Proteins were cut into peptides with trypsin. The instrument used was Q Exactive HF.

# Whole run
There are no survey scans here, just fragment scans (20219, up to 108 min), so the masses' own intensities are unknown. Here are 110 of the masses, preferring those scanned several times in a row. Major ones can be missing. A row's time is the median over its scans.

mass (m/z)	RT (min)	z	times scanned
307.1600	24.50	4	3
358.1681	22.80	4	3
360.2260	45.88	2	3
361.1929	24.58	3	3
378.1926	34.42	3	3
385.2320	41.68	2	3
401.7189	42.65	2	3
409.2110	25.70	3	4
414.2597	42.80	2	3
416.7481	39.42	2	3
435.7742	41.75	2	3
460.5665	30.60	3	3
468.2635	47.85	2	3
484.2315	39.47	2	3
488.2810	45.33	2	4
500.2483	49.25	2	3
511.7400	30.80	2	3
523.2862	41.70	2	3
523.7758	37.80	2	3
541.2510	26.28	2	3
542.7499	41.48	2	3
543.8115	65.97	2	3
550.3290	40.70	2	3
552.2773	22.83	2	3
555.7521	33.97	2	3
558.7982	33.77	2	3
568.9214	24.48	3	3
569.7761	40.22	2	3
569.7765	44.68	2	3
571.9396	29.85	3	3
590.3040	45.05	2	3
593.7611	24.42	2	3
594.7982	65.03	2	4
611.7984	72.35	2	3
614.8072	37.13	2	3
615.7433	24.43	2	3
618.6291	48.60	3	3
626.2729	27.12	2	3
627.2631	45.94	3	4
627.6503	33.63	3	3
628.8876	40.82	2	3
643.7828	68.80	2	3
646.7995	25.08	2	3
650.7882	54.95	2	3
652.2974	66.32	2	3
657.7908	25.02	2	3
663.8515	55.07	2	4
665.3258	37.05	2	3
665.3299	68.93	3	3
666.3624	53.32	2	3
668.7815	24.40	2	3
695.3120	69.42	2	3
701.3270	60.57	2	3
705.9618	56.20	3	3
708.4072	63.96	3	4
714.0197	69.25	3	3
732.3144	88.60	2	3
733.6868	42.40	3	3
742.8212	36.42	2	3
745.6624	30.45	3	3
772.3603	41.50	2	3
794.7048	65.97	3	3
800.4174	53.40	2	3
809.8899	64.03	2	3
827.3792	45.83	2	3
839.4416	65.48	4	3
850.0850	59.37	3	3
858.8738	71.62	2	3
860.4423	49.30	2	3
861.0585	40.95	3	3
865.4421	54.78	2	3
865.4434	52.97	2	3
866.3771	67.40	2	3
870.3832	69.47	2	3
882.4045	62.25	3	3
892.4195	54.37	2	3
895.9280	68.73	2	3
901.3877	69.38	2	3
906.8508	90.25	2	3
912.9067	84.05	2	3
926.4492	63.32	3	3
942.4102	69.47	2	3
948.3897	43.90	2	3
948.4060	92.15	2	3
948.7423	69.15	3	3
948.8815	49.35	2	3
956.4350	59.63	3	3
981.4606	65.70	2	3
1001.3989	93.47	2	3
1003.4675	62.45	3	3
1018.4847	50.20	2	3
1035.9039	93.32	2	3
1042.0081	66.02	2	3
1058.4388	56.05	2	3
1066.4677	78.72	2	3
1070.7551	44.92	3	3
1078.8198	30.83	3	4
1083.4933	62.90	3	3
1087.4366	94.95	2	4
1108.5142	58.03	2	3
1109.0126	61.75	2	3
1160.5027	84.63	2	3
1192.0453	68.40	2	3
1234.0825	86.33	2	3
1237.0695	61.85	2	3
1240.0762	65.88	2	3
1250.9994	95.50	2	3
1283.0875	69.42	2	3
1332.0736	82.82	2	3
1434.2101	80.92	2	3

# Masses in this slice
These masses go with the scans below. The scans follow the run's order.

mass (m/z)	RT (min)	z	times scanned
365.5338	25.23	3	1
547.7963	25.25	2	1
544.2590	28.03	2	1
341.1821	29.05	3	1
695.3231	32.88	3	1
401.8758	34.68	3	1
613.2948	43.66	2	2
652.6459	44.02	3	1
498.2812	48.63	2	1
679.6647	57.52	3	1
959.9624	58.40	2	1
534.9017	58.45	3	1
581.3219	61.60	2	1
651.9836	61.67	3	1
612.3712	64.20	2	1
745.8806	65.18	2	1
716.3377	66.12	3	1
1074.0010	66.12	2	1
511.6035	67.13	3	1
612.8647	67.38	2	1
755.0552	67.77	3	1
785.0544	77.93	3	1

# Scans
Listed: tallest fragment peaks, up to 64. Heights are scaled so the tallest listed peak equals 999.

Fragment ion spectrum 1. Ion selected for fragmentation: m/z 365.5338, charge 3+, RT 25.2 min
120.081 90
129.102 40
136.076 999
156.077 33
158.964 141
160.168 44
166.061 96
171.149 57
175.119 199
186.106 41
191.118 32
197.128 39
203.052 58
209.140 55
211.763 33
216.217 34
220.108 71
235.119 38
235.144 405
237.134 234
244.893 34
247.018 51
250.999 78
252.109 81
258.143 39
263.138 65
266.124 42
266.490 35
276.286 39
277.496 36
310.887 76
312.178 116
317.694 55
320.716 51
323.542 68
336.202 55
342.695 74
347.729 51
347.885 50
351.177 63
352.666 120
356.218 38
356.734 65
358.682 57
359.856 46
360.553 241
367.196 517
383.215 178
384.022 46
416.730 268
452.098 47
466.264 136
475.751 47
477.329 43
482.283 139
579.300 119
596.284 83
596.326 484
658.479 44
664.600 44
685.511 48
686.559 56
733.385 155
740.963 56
Peak labels: 175.119 (y1); 312.178 (y2); 383.215 (y3); 482.283 (y4); 596.326 (y5); 733.385 (y6); 367.196 (y6²⁺); 416.730 (y7²⁺); 466.264 (y8²⁺); 263.138 (b2); 579.300 (y5-NH3); 358.682 (y6-NH3²⁺); 596.284 (b5-NH3); 235.144 (a2); 359.856 (p-NH3³⁺); 209.140 (int(VH-CO)); 237.134 (int(VH)); 252.109 (int(HN)); 336.202 (int(VVH)); 351.177 (int(VHN)); 136.076 (imm. Y)
Interpretation: YVVHNVAHR (confidence 99%)

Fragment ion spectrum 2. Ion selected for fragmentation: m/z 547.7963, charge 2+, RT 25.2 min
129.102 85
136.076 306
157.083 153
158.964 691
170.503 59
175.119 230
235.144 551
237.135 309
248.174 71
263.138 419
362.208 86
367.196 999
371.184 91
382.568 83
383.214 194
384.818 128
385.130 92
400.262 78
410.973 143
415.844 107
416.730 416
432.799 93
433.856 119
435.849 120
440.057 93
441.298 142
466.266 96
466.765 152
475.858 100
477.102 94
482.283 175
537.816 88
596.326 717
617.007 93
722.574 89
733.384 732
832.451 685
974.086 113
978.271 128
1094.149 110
Same neutral mass as scan 1, at another charge and at about the same time. Shared peaks include scan 1's y1, y3, y4, y5, y6, y6²⁺, y7²⁺ and y8²⁺.
Peak labels: 175.119 (y1); 383.214 (y3); 482.283 (y4); 596.326 (y5); 733.384 (y6); 367.196 (y6²⁺); 832.451 (y7); 416.730 (y7²⁺); 466.266 (y8²⁺); 263.138 (b2); 362.208 (b3); 235.144 (a2); 237.135 (int(VH)); 136.076 (imm. Y)
Interpretation: YVVHNVAHR (confidence 99%)

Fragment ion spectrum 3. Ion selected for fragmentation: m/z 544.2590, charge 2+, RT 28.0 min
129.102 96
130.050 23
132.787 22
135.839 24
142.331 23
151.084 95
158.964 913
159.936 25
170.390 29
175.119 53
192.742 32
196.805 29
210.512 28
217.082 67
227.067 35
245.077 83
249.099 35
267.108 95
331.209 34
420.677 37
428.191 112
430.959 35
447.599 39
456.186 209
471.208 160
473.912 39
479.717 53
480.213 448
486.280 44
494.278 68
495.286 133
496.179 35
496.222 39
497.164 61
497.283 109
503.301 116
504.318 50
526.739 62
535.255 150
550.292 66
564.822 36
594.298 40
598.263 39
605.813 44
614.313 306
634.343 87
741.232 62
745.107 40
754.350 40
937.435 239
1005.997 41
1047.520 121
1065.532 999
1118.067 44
Peak labels: no assignments
Interpretation: unknown

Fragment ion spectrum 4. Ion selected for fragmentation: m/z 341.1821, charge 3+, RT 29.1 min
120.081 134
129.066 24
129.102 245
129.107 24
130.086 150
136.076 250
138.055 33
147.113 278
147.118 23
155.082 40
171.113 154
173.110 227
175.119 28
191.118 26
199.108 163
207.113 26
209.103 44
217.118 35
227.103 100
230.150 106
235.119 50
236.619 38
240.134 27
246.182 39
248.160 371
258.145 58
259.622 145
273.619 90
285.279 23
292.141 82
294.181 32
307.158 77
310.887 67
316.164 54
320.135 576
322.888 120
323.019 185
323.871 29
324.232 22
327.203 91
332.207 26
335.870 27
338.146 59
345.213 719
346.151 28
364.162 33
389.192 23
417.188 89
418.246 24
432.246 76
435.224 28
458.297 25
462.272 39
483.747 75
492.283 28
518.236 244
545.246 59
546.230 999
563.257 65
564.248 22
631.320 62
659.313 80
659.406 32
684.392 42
Peak labels: 147.113 (y1); 248.160 (y2); 345.213 (y3); 173.110 (y3²⁺); 458.297 (y4); 684.392 (y6); 338.146 (b3); 129.102 (y1-H2O); 130.086 (y1-NH3); 230.150 (y2-H2O); 327.203 (y3-H2O); 320.135 (b3-H2O); 417.188 (b4-H2O); 546.230 (b5-H2O); 273.619 (b5-H2O²⁺); 659.313 (b6-H2O); 171.113 (int(PT-CO)); 199.108 (int(PT)); 209.103 (int(AH)); 227.103 (int(PE)); 235.119 (int(HP)); 346.151 (int(HPE-H2O)); 364.162 (int(HPE))
Interpretation: EAHPEIPTK (confidence 99%)

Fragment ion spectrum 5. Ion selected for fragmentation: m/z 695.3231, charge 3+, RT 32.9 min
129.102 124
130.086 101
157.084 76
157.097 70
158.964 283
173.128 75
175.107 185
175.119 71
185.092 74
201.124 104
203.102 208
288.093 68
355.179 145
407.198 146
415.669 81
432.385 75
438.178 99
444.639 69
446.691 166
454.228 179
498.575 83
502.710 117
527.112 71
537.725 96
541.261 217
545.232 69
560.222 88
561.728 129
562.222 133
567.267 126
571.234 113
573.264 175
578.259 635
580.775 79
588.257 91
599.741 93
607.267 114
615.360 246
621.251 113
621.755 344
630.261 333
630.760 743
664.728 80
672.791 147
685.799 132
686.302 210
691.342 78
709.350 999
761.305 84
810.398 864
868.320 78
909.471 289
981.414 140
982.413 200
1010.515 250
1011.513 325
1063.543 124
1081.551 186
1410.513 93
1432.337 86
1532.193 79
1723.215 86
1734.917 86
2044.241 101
Peak labels: 454.228 (y4); 541.261 (y5); 709.350 (y7); 355.179 (y7²⁺); 810.398 (y8); 909.471 (y9); 1010.515 (y10); 1081.551 (y11); 203.102 (b2); 761.305 (b7); 129.102 (y1-H2O); 130.086 (y1-NH3); 691.342 (y7-H2O); 1063.543 (y11-H2O); 185.092 (b2-H2O); 175.107 (a2)
Interpretation: TTTNDNNNQATVTPASGSYK (confidence 90%)

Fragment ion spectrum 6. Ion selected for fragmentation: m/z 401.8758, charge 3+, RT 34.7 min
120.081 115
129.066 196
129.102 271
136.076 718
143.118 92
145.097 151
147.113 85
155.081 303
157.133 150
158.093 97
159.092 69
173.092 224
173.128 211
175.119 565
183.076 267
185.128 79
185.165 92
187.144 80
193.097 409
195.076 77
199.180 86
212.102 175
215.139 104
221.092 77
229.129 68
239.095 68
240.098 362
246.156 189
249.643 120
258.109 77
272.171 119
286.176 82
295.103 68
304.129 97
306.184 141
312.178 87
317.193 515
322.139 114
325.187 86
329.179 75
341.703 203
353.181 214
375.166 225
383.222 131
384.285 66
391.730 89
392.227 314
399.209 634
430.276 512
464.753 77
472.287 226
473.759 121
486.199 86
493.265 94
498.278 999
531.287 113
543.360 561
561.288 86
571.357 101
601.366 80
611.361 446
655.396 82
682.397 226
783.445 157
Peak labels: 175.119 (y1); 312.178 (y2); 399.209 (y3); 498.278 (y4); 249.643 (y4²⁺); 611.361 (y5); 306.184 (y5²⁺); 682.397 (y6); 341.703 (y6²⁺); 783.445 (y7); 392.227 (y7²⁺); 473.759 (y8²⁺); 258.109 (b3); 158.093 (y1-NH3); 383.222 (y7-H2O²⁺); 464.753 (y8-H2O²⁺); 493.265 (y9-H2O²⁺); 183.076 (b2-H2O); 240.098 (b3-H2O); 173.092 (a2); 129.066 (int(AG)); 157.133 (int(AI-CO)); 185.128 (int(AI)); 193.097 (int(GY-CO)); 221.092 (int(GY)); 286.176 (int(TAI)); 304.129 (int(GYT-H2O)); 322.139 (int(GYT)); 136.076 (imm. Y)
Interpretation: EAGYTAIVSHR (confidence 99%)

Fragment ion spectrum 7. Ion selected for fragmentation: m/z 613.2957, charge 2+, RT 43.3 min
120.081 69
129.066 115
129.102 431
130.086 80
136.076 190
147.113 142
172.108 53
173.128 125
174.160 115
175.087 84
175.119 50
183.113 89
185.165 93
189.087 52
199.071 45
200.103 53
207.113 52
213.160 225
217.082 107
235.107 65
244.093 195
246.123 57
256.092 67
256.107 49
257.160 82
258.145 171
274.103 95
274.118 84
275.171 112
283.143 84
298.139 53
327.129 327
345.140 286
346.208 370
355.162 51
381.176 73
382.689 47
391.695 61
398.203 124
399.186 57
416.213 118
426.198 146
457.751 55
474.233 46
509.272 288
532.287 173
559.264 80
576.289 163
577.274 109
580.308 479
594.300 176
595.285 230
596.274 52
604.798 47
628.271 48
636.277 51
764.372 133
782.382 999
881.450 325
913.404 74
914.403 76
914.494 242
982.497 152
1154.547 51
Peak labels: 147.113 (y1); 275.171 (y2); 782.382 (y6); 391.695 (y6²⁺); 881.450 (y7); 982.497 (y8); 1154.547 (y10); 129.066 (b2); 244.093 (b3); 345.140 (b4); 129.102 (y1-H2O); 130.086 (y1-NH3); 257.160 (y2-H2O); 258.145 (y2-NH3); 764.372 (y6-H2O); 382.689 (y6-H2O²⁺); 327.129 (b4-H2O); 426.198 (b5-H2O); 256.092 (int(GDT-H2O)); 274.103 (int(GDT)); 136.076 (imm. Y)
Interpretation: AGDTVWAYSQK (confidence 99%)

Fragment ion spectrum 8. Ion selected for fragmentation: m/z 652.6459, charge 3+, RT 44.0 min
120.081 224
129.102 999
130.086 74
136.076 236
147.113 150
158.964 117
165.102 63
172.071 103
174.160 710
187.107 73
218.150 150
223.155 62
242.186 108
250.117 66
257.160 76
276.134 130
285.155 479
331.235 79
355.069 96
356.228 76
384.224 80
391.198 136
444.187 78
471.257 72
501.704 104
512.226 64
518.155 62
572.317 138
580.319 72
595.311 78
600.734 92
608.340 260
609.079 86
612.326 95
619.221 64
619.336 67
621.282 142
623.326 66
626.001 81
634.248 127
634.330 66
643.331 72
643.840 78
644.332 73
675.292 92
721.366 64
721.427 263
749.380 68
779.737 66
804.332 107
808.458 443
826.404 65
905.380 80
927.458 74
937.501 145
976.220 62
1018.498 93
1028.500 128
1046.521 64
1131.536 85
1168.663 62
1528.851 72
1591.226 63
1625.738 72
Peak labels: 147.113 (y1); 218.150 (y2); 331.235 (y3); 608.340 (y5); 721.427 (y6); 808.458 (y7); 937.501 (y8); 512.226 (b4); 675.292 (b5); 804.332 (b6); 905.380 (b7); 129.102 (y1-H2O); 130.086 (y1-NH3); 444.187 (b7-H2O²⁺); 501.704 (b8-NH3²⁺); 391.198 (int(LNY)); 136.076 (imm. Y)
Interpretation: M[+15.9949]NLHYETNESLNYIAK (confidence 99%)

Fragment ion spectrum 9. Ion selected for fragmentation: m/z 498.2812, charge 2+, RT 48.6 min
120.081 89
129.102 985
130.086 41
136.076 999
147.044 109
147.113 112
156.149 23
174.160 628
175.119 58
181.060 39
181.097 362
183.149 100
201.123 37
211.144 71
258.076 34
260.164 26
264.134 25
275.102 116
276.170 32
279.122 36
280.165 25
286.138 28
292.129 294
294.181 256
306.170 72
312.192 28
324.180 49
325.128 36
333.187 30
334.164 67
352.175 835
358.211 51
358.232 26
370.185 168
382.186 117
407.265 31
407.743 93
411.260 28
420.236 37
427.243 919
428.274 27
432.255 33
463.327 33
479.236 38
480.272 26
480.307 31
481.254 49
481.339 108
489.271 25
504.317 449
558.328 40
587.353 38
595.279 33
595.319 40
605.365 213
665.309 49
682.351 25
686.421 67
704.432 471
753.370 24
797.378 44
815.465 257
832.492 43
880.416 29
Peak labels: 147.113 (y1); 294.181 (y2); 407.265 (y3); 504.317 (y4); 605.365 (y5); 704.432 (y6); 832.492 (y7); 292.129 (b2); 129.102 (y1-H2O); 130.086 (y1-NH3); 276.170 (y2-H2O); 587.353 (y5-H2O); 686.421 (y6-H2O); 815.465 (y7-NH3); 407.743 (y7-H2O²⁺); 275.102 (b2-NH3); 264.134 (a2); 489.271 (p-H2O²⁺); 312.192 (int(TPI)); 358.211 (int(PIF)); 411.260 (int(VTPI)); 120.081 (imm. F); 136.076 (imm. Y)
Interpretation: YQVTPIFK (confidence 99%)

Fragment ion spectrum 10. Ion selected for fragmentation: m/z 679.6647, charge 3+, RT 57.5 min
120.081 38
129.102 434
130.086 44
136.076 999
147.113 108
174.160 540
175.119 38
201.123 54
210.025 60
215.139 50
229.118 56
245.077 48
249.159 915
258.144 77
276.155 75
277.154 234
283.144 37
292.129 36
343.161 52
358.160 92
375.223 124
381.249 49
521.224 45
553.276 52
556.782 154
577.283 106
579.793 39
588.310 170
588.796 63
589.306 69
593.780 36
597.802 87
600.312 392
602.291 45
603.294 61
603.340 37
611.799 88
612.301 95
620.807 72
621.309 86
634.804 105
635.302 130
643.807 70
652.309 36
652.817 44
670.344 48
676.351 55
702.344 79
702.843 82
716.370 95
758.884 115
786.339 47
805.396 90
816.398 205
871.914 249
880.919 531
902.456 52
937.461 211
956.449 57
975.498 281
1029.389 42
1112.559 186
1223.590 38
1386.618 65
Peak labels: 147.113 (y1); 276.155 (y2); 375.223 (y3); 577.283 (y5); 676.351 (y6); 805.396 (y7); 975.498 (y9); 1112.559 (y10); 556.782 (y10²⁺); 620.807 (y11²⁺); 702.344 (y12²⁺); 758.884 (y13²⁺); 816.398 (y14²⁺); 880.919 (y15²⁺); 937.461 (y16²⁺); 277.154 (b2); 521.224 (b4); 129.102 (y1-H2O); 130.086 (y1-NH3); 258.144 (y2-H2O); 1223.590 (y11-NH3); 612.301 (y11-NH3²⁺); 871.914 (y15-H2O²⁺); 249.159 (a2); 201.123 (int(DL-CO)); 229.118 (int(DL)); 245.077 (int(ED)); 292.129 (int(YQ)); 358.160 (int(LED)); 136.076 (imm. Y); 621.309 (y11²⁺+i); 702.843 (y12²⁺+i)
Interpretation: YLEDLYQHGIEVSDVEK (confidence 99%)

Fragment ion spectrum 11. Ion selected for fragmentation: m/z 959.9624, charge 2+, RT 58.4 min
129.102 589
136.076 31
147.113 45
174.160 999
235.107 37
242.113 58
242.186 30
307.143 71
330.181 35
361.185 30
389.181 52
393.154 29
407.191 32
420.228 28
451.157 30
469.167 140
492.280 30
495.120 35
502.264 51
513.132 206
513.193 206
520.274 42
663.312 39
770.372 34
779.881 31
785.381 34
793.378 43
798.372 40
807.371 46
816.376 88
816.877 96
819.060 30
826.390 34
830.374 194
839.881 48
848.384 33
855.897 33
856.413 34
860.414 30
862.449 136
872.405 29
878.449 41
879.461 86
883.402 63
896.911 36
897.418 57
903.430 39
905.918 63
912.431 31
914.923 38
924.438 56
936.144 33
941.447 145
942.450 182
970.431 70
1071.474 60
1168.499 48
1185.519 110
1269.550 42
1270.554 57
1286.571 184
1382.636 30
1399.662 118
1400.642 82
Peak labels: 147.113 (y1); 307.143 (y2); 420.228 (y3); 663.312 (y5); 883.402 (y7); 970.431 (y8); 1071.474 (y9); 1185.519 (y10); 1286.571 (y11); 1399.662 (y12); 924.438 (y16²⁺); 407.191 (b4); 520.274 (b5); 129.102 (y1-H2O); 1168.499 (y10-NH3); 1269.550 (y11-NH3); 1382.636 (y12-NH3); 242.113 (b3-H2O); 389.181 (b4-H2O); 502.264 (b5-H2O); 492.280 (a5); 136.076 (imm. Y); 1270.554 (y11-NH3+i)
Interpretation: ATSFLLTNTSGYNELC[+57.0215]K (confidence 99%)

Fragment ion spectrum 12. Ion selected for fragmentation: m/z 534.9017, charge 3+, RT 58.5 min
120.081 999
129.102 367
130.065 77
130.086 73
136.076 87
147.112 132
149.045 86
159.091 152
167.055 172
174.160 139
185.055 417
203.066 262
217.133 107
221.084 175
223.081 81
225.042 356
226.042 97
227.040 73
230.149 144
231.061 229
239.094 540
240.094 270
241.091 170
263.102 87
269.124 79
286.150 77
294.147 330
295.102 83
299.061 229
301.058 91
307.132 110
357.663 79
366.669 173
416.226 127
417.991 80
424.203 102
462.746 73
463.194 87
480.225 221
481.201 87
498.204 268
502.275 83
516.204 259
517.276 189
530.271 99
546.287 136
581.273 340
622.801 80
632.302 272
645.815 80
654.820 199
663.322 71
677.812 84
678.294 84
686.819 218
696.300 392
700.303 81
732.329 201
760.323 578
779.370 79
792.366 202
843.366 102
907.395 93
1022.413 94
Peak labels: 147.112 (y1); 294.147 (y2); 480.225 (y3); 581.273 (y4); 696.300 (y5); 843.366 (y6); 686.819 (y10²⁺); 231.061 (b2); 516.204 (b4); 307.132 (b5²⁺); 760.323 (b6); 907.395 (b7); 1022.413 (b8); 129.102 (y1-H2O); 130.086 (y1-NH3); 230.149 (y2-CH4SO); 416.226 (y3-CH4SO); 517.276 (y4-CH4SO); 632.302 (y5-CH4SO); 678.294 (y5-H2O); 779.370 (y6-CH4SO); 654.820 (y10-CH4SO²⁺); 677.812 (y10-H2O²⁺); 203.066 (a2); 732.329 (a6); 263.102 (int(FD)); 286.150 (int(ER)); 530.271 (int(ERPF)); 120.081 (imm. F); 159.091 (imm. W)
Interpretation: DDERPFFDTWM[+15.9949]K (confidence 99%)

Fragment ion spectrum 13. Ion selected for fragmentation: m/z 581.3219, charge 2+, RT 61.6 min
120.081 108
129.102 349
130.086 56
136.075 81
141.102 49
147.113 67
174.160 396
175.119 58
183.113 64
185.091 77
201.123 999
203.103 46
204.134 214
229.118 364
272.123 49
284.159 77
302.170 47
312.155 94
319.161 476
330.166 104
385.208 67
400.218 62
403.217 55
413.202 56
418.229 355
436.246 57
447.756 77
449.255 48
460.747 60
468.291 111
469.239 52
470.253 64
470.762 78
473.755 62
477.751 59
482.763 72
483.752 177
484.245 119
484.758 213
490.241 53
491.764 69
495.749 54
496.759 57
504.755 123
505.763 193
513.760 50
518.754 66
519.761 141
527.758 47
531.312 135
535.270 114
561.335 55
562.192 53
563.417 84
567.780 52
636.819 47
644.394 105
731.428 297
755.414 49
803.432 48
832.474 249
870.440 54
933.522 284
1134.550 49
Peak labels: 147.113 (y1); 204.134 (y2); 319.161 (y3); 418.229 (y4); 531.312 (y5); 644.394 (y6); 731.428 (y7); 832.474 (y8); 933.522 (y9); 229.118 (b2); 330.166 (b3); 129.102 (y1-H2O); 130.086 (y1-NH3); 400.218 (y4-H2O); 312.155 (b3-H2O); 413.202 (b4-H2O); 201.123 (a2); 302.170 (a3); 185.091 (int(TT-H2O)); 203.103 (int(TT)); 272.123 (int(VN[+0.9840]G)); 385.208 (int(IVN[+0.9840]G)); 403.217 (int(LTTS))
Interpretation: DLTTSLIVN[+0.9840]GK (confidence 99%)

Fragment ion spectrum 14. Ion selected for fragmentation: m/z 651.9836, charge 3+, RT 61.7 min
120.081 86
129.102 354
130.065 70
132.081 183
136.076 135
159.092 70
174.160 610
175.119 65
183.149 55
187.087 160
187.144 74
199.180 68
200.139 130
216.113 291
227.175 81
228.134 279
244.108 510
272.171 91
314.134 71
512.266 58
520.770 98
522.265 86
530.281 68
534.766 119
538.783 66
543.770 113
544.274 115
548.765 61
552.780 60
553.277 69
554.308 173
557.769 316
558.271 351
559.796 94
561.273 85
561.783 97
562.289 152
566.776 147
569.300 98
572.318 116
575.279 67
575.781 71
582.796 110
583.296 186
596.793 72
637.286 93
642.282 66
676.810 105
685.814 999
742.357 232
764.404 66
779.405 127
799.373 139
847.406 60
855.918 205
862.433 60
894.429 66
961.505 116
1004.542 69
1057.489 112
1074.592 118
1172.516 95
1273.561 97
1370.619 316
Peak labels: 175.119 (y1); 522.265 (y4); 779.405 (y6); 894.429 (y7); 1057.489 (y8); 1172.516 (y9); 1273.561 (y10); 637.286 (y10²⁺); 1370.619 (y11); 685.814 (y11²⁺); 742.357 (y12²⁺); 799.373 (y13²⁺); 855.918 (y14²⁺); 244.108 (b2); 676.810 (y11-H2O²⁺); 847.406 (y14-NH3²⁺); 764.404 (b7-H2O); 216.113 (a2); 200.139 (int(LN-CO)); 228.134 (int(LN)); 314.134 (int(PTD)); 120.081 (imm. F); 136.076 (imm. Y); 159.092 (imm. W)
Interpretation: GWLNLPTDYDKEEFAR (confidence 99%)

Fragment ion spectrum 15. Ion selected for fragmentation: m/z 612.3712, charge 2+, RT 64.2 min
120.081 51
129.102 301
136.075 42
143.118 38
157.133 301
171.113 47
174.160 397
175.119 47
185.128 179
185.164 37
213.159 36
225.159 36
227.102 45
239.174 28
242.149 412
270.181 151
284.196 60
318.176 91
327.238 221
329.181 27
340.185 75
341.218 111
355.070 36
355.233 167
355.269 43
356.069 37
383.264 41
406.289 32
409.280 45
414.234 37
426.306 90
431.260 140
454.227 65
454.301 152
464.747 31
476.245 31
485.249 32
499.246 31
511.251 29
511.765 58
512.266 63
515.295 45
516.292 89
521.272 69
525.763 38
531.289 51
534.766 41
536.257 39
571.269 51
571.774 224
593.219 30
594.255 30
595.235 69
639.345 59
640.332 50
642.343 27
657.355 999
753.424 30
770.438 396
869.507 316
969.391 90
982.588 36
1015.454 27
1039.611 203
Peak labels: 318.176 (y3); 431.260 (y4); 657.355 (y6); 329.181 (y6²⁺); 770.438 (y7); 869.507 (y8); 982.588 (y9); 1039.611 (y10); 185.128 (b2); 242.149 (b3); 355.233 (b4); 454.301 (b5); 129.102 (y1-H2O); 414.234 (y4-NH3); 639.345 (y6-H2O); 640.332 (y6-NH3); 157.133 (a2); 327.238 (a4); 426.306 (a5); 143.118 (int(LG-CO)); 171.113 (int(LG)); 185.164 (int(LV-CO)); 213.159 (int(LV)); 227.102 (int(PE)); 270.181 (int(GLV)); 284.196 (int(LGL)); 340.185 (int(IPE)); 383.264 (int(LGLV)); 454.227 (int(PELN)); 511.251 (int(PELNG))
Interpretation: ALGLVIPELNGK (confidence 85%); else AIGLVIPELNGK (confidence 15%)
These differ only by I and L, which have the same mass.

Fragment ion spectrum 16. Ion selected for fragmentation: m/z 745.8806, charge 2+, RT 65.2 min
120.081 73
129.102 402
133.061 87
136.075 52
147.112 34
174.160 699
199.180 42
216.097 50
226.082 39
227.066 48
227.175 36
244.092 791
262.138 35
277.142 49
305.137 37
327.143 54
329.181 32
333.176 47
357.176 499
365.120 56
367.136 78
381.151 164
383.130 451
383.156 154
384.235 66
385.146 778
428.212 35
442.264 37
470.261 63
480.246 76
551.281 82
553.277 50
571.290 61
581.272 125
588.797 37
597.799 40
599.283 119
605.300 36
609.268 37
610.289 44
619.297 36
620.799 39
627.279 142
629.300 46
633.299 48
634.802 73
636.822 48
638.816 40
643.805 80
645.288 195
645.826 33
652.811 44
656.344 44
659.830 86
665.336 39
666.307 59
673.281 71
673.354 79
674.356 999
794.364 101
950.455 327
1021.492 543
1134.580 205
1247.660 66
Peak labels: 147.112 (y1); 262.138 (y2); 333.176 (y3); 480.246 (y4); 551.281 (y5); 666.307 (y6); 794.364 (y7); 950.455 (y9); 1021.492 (y10); 1134.580 (y11); 1247.660 (y12); 244.092 (b2); 357.176 (b3); 470.261 (b4); 129.102 (y1-H2O); 226.082 (b2-H2O); 227.066 (b2-NH3); 216.097 (a2); 329.181 (a3); 442.264 (a4); 120.081 (imm. F)
Interpretation: DQLIAGVQDAFADK (confidence 99%)

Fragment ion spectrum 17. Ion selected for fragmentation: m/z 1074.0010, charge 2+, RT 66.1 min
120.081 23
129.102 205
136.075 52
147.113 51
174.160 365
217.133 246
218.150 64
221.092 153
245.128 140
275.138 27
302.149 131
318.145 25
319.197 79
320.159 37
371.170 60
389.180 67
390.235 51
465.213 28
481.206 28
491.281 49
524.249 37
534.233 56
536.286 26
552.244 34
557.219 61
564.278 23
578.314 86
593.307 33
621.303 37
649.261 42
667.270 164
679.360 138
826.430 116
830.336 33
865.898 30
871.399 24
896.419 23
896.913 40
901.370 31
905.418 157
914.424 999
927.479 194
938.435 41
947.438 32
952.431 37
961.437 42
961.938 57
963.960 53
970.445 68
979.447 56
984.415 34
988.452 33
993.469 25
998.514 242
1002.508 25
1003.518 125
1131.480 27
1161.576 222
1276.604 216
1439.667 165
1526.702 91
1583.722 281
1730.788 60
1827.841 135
Peak labels: 147.113 (y1); 218.150 (y2); 319.197 (y3); 390.235 (y4); 491.281 (y5); 578.314 (y6); 679.360 (y7); 826.430 (y8); 927.479 (y9); 998.514 (y10); 1161.576 (y11); 1276.604 (y12); 1439.667 (y13); 1526.702 (y14); 1583.722 (y15); 1730.788 (y16); 865.898 (y16²⁺); 1827.841 (y17); 914.424 (y17²⁺); 963.960 (y18²⁺); 221.092 (b2); 320.159 (b3); 564.278 (b5); 621.303 (b6); 871.399 (b8); 129.102 (y1-H2O); 905.418 (y17-H2O²⁺); 302.149 (b3-H2O); 1131.480 (b10-H2O); 536.286 (a5); 593.307 (a6); 217.133 (int(PF-CO)); 245.128 (int(PF)); 389.180 (int(PFGS)); 552.244 (int(PFGSY)); 667.270 (int(PFGSYD)); 120.081 (imm. F); 136.075 (imm. Y)
Interpretation: YGVPFGSYDYATFTSTATAK (confidence 99%)

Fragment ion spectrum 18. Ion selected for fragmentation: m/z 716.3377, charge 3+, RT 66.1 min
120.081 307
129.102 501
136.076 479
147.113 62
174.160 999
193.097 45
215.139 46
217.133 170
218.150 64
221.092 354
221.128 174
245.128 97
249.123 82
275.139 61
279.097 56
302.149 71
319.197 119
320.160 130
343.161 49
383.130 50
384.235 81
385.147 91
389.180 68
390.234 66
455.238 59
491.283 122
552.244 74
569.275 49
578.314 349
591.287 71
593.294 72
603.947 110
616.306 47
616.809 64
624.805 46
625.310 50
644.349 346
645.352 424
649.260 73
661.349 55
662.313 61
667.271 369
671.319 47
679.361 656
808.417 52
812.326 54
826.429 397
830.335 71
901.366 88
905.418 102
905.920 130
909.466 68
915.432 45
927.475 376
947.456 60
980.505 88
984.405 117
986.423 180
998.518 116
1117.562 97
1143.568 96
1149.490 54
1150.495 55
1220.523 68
The same neutral mass as scan 17, in a different charge state and at about the same time. Shared peaks include that scan's y3, y4, y5, y6, y7, y8, y9 and y10.
Peak labels: 147.113 (y1); 218.150 (y2); 319.197 (y3); 390.234 (y4); 491.283 (y5); 578.314 (y6); 679.361 (y7); 826.429 (y8); 927.475 (y9); 998.518 (y10); 221.092 (b2); 320.160 (b3); 986.423 (b9); 1149.490 (b10); 1220.523 (b11); 129.102 (y1-H2O); 661.349 (y7-H2O); 808.417 (y8-H2O); 909.466 (y9-H2O); 455.238 (y9-H2O²⁺); 980.505 (y10-H2O); 1143.568 (y11-H2O); 905.418 (y17-H2O²⁺); 302.149 (b3-H2O); 193.097 (a2); 217.133 (int(PF-CO)); 221.128 (int(TF-CO)); 245.128 (int(PF)); 249.123 (int(TF)); 279.097 (int(YD)); 389.180 (int(PFGS)); 552.244 (int(PFGSY)); 667.271 (int(PFGSYD)); 120.081 (imm. F); 136.076 (imm. Y); 905.920 (y17-H2O²⁺+i); 1150.495 (b10+i)
Interpretation: YGVPFGSYDYATFTSTATAK (confidence 99%)

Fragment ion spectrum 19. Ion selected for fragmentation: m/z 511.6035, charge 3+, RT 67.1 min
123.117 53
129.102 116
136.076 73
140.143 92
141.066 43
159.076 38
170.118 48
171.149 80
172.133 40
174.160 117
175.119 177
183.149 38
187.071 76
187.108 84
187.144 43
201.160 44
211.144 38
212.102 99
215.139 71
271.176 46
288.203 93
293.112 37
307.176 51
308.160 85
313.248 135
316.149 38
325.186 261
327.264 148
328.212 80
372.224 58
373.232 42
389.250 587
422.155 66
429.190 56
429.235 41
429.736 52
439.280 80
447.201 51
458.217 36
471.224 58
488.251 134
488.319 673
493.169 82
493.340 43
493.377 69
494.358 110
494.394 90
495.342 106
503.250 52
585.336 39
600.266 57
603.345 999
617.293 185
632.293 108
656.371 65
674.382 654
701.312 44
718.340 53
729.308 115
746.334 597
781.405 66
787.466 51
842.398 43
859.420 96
Peak labels: 175.119 (y1); 288.203 (y2); 389.250 (y3); 488.319 (y4); 603.345 (y5); 674.382 (y6); 787.466 (y7); 212.102 (b2); 325.186 (b3); 488.251 (b4); 617.293 (b5); 746.334 (b6); 859.420 (b7); 271.176 (y2-NH3); 372.224 (y3-NH3); 585.336 (y5-H2O); 656.371 (y6-H2O); 307.176 (b3-H2O); 308.160 (b3-NH3); 471.224 (b4-NH3); 600.266 (b5-NH3); 729.308 (b6-NH3); 842.398 (b7-NH3); 718.340 (a6); 159.076 (int(AD-CO)); 183.149 (int(PL-CO)); 187.071 (int(AD)); 187.144 (int(TI-CO)); 211.144 (int(PL)); 215.139 (int(TI)); 293.112 (int(YE)); 316.149 (int(DVT)); 422.155 (int(YEE)); 429.235 (int(DVTI)); 503.250 (int(PLYE)); 632.293 (int(PLYEE)); 136.076 (imm. Y)
Interpretation: NPLYEEIADVTIR (confidence 99%)

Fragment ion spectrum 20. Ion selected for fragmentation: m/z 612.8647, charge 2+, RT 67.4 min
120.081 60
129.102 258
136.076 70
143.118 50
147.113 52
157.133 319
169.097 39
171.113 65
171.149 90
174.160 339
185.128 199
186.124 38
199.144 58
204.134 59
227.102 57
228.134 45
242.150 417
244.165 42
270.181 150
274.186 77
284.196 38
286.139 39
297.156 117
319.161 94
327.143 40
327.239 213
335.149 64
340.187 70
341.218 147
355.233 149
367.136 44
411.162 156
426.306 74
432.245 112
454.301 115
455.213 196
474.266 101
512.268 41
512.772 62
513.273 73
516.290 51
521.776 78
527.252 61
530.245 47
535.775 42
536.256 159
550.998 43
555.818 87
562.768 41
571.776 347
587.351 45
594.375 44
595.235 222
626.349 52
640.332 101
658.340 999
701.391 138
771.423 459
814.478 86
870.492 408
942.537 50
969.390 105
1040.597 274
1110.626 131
Against scan 15, the neutral mass is about 0.99 Da heavier. Recurring here: scan 15's b2, b3, b4 and b5. Moved by the same mass: scan 15's y3 to 319.161, y4 to 432.245, y6 to 658.340, y7 to 771.423, y8 to 870.492.
Peak labels: 147.113 (y1); 204.134 (y2); 319.161 (y3); 432.245 (y4); 658.340 (y6); 771.423 (y7); 870.492 (y8); 1040.597 (y10); 185.128 (b2); 242.150 (b3); 355.233 (b4); 454.301 (b5); 129.102 (y1-H2O); 186.124 (y2-H2O); 640.332 (y6-H2O); 157.133 (a2); 327.239 (a4); 426.306 (a5); 143.118 (int(LG-CO)); 171.113 (int(LG)); 227.102 (int(PE)); 270.181 (int(GLV)); 284.196 (int(LGL)); 286.139 (int(LN[+0.9840]G)); 340.187 (int(IPE)); 455.213 (int(PELN[+0.9840]))
Interpretation: ALGLVIPELN[+0.9840]GK (confidence 95%)

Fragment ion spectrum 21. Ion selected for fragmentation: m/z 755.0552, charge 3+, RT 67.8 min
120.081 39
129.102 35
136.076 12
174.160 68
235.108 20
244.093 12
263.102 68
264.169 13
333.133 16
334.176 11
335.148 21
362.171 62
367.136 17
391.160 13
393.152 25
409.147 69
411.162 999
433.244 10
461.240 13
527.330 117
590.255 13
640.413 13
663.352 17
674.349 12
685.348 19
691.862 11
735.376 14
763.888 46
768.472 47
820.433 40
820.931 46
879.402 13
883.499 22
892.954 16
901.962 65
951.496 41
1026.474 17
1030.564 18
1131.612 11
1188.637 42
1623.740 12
Peak labels: 527.330 (y5); 264.169 (y5²⁺); 640.413 (y6); 768.472 (y8); 883.499 (y9); 1030.564 (y10); 1131.612 (y11); 1188.637 (y12); 663.352 (y13²⁺); 691.862 (y14²⁺); 735.376 (y15²⁺); 763.888 (y16²⁺); 820.433 (y17²⁺); 901.962 (y18²⁺); 951.496 (y19²⁺); 263.102 (b2); 362.171 (b3); 461.240 (b4); 1623.740 (b16); 433.244 (y9-H2O²⁺); 892.954 (y18-H2O²⁺); 235.108 (a2); 334.176 (a3); 244.093 (int(DGA)); 391.160 (int(FDGA)); 120.081 (imm. F); 136.076 (imm. Y); 820.931 (y17²⁺+i)
Interpretation: FDVVYLGSGHGTFDGAIPLAAR (confidence 99%)

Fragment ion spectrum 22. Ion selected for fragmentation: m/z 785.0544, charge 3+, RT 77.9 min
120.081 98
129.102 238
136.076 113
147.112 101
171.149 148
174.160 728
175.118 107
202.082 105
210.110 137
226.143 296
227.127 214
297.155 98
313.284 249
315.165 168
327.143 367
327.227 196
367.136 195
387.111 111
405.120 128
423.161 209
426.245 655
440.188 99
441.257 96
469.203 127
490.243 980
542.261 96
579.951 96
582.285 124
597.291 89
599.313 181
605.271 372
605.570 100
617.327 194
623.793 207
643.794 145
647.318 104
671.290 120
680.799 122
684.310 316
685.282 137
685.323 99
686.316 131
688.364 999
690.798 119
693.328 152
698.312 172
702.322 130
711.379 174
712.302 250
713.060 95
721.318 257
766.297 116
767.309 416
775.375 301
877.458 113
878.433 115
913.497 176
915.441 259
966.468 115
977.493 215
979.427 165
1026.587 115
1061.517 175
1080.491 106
Peak labels: 175.118 (y1); 490.243 (y4); 605.271 (y5); 775.375 (y7); 979.427 (y9); 597.291 (y11²⁺); 202.082 (b2); 315.165 (b3); 599.313 (b6); 1061.517 (b10); 426.245 (y4-CH4SO); 711.379 (y7-CH4SO); 297.155 (b3-H2O); 469.203 (b5-NH3); 582.285 (b6-NH3); 120.081 (imm. F)
Interpretation: NSLGNLFSVEVLTGM[+15.9949]GIDPAM[+15.9949]R (confidence 99%)

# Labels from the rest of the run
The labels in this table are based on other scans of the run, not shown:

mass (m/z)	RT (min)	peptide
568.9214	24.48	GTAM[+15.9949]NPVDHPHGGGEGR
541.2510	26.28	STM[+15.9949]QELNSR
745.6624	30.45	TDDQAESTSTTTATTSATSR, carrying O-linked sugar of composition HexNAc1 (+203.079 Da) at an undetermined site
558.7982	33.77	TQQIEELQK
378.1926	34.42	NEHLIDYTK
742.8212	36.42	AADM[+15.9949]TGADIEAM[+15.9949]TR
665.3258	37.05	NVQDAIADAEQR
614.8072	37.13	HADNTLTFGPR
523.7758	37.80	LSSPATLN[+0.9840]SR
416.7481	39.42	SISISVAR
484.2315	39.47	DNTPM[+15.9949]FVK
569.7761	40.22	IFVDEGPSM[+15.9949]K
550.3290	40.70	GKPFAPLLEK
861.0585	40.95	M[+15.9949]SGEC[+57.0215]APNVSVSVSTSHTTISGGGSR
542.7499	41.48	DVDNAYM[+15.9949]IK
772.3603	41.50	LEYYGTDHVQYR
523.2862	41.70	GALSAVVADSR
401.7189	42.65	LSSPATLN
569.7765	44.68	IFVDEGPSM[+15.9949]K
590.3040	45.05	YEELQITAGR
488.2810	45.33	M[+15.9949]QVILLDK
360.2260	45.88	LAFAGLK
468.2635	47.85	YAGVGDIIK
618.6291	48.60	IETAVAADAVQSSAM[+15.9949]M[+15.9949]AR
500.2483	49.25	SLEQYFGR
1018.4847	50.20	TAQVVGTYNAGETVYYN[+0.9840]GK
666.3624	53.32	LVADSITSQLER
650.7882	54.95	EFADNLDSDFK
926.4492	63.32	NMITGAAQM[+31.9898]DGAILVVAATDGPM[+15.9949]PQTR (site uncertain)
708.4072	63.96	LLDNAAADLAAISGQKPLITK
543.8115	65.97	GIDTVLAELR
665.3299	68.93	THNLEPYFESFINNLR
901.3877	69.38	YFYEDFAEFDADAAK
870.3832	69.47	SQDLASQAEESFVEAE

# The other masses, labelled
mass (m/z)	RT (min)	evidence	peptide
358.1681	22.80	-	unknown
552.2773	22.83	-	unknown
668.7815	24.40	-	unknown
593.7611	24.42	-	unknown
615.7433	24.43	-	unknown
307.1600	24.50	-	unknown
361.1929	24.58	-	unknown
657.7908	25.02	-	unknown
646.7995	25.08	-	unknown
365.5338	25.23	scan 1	YVVHNVAHR
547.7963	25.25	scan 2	YVVHNVAHR
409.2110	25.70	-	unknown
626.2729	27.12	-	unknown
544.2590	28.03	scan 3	unknown
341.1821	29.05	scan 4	EAHPEIPTK
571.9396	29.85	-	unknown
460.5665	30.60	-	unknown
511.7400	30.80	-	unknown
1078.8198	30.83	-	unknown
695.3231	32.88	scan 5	TTTNDNNNQATVTPASGSYK
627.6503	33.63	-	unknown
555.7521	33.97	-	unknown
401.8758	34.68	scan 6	EAGYTAIVSHR
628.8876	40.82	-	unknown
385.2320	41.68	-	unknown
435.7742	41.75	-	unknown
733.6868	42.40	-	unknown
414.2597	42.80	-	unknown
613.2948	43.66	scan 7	AGDTVWAYSQK
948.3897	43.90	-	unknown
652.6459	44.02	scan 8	M[+15.9949]NLHYETNESLNYIAK
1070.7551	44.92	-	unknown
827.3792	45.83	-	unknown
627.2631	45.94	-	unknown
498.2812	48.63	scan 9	YQVTPIFK
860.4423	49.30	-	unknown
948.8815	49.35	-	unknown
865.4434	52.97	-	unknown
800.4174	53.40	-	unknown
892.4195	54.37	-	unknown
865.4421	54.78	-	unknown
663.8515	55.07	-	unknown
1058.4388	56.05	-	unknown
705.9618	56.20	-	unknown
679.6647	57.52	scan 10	YLEDLYQHGIEVSDVEK
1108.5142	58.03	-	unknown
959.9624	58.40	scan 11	ATSFLLTNTSGYNELC[+57.0215]K
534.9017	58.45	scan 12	DDERPFFDTWM[+15.9949]K
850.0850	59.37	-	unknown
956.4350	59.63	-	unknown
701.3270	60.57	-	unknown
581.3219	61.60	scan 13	DLTTSLIVN[+0.9840]GK
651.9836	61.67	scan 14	GWLNLPTDYDKEEFAR
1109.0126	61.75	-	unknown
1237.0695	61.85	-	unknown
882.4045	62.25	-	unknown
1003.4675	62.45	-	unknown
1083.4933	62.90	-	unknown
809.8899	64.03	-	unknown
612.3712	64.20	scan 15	ALGLVIPELNGK
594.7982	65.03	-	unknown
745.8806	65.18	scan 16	DQLIAGVQDAFADK
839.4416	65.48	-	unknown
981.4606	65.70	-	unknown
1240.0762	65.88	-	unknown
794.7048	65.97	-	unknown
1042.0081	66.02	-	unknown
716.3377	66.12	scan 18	YGVPFGSYDYATFTSTATAK
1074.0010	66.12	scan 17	YGVPFGSYDYATFTSTATAK
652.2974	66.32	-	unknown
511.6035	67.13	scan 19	NPLYEEIADVTIR
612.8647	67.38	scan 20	ALGLVIPELN[+0.9840]GK
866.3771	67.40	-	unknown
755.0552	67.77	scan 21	FDVVYLGSGHGTFDGAIPLAAR
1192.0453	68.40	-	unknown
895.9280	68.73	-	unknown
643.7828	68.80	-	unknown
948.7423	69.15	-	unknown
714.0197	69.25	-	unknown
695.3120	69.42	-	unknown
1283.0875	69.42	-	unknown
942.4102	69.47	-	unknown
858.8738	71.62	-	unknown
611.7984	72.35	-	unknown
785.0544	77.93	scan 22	NSLGNLFSVEVLTGM[+15.9949]GIDPAM[+15.9949]R
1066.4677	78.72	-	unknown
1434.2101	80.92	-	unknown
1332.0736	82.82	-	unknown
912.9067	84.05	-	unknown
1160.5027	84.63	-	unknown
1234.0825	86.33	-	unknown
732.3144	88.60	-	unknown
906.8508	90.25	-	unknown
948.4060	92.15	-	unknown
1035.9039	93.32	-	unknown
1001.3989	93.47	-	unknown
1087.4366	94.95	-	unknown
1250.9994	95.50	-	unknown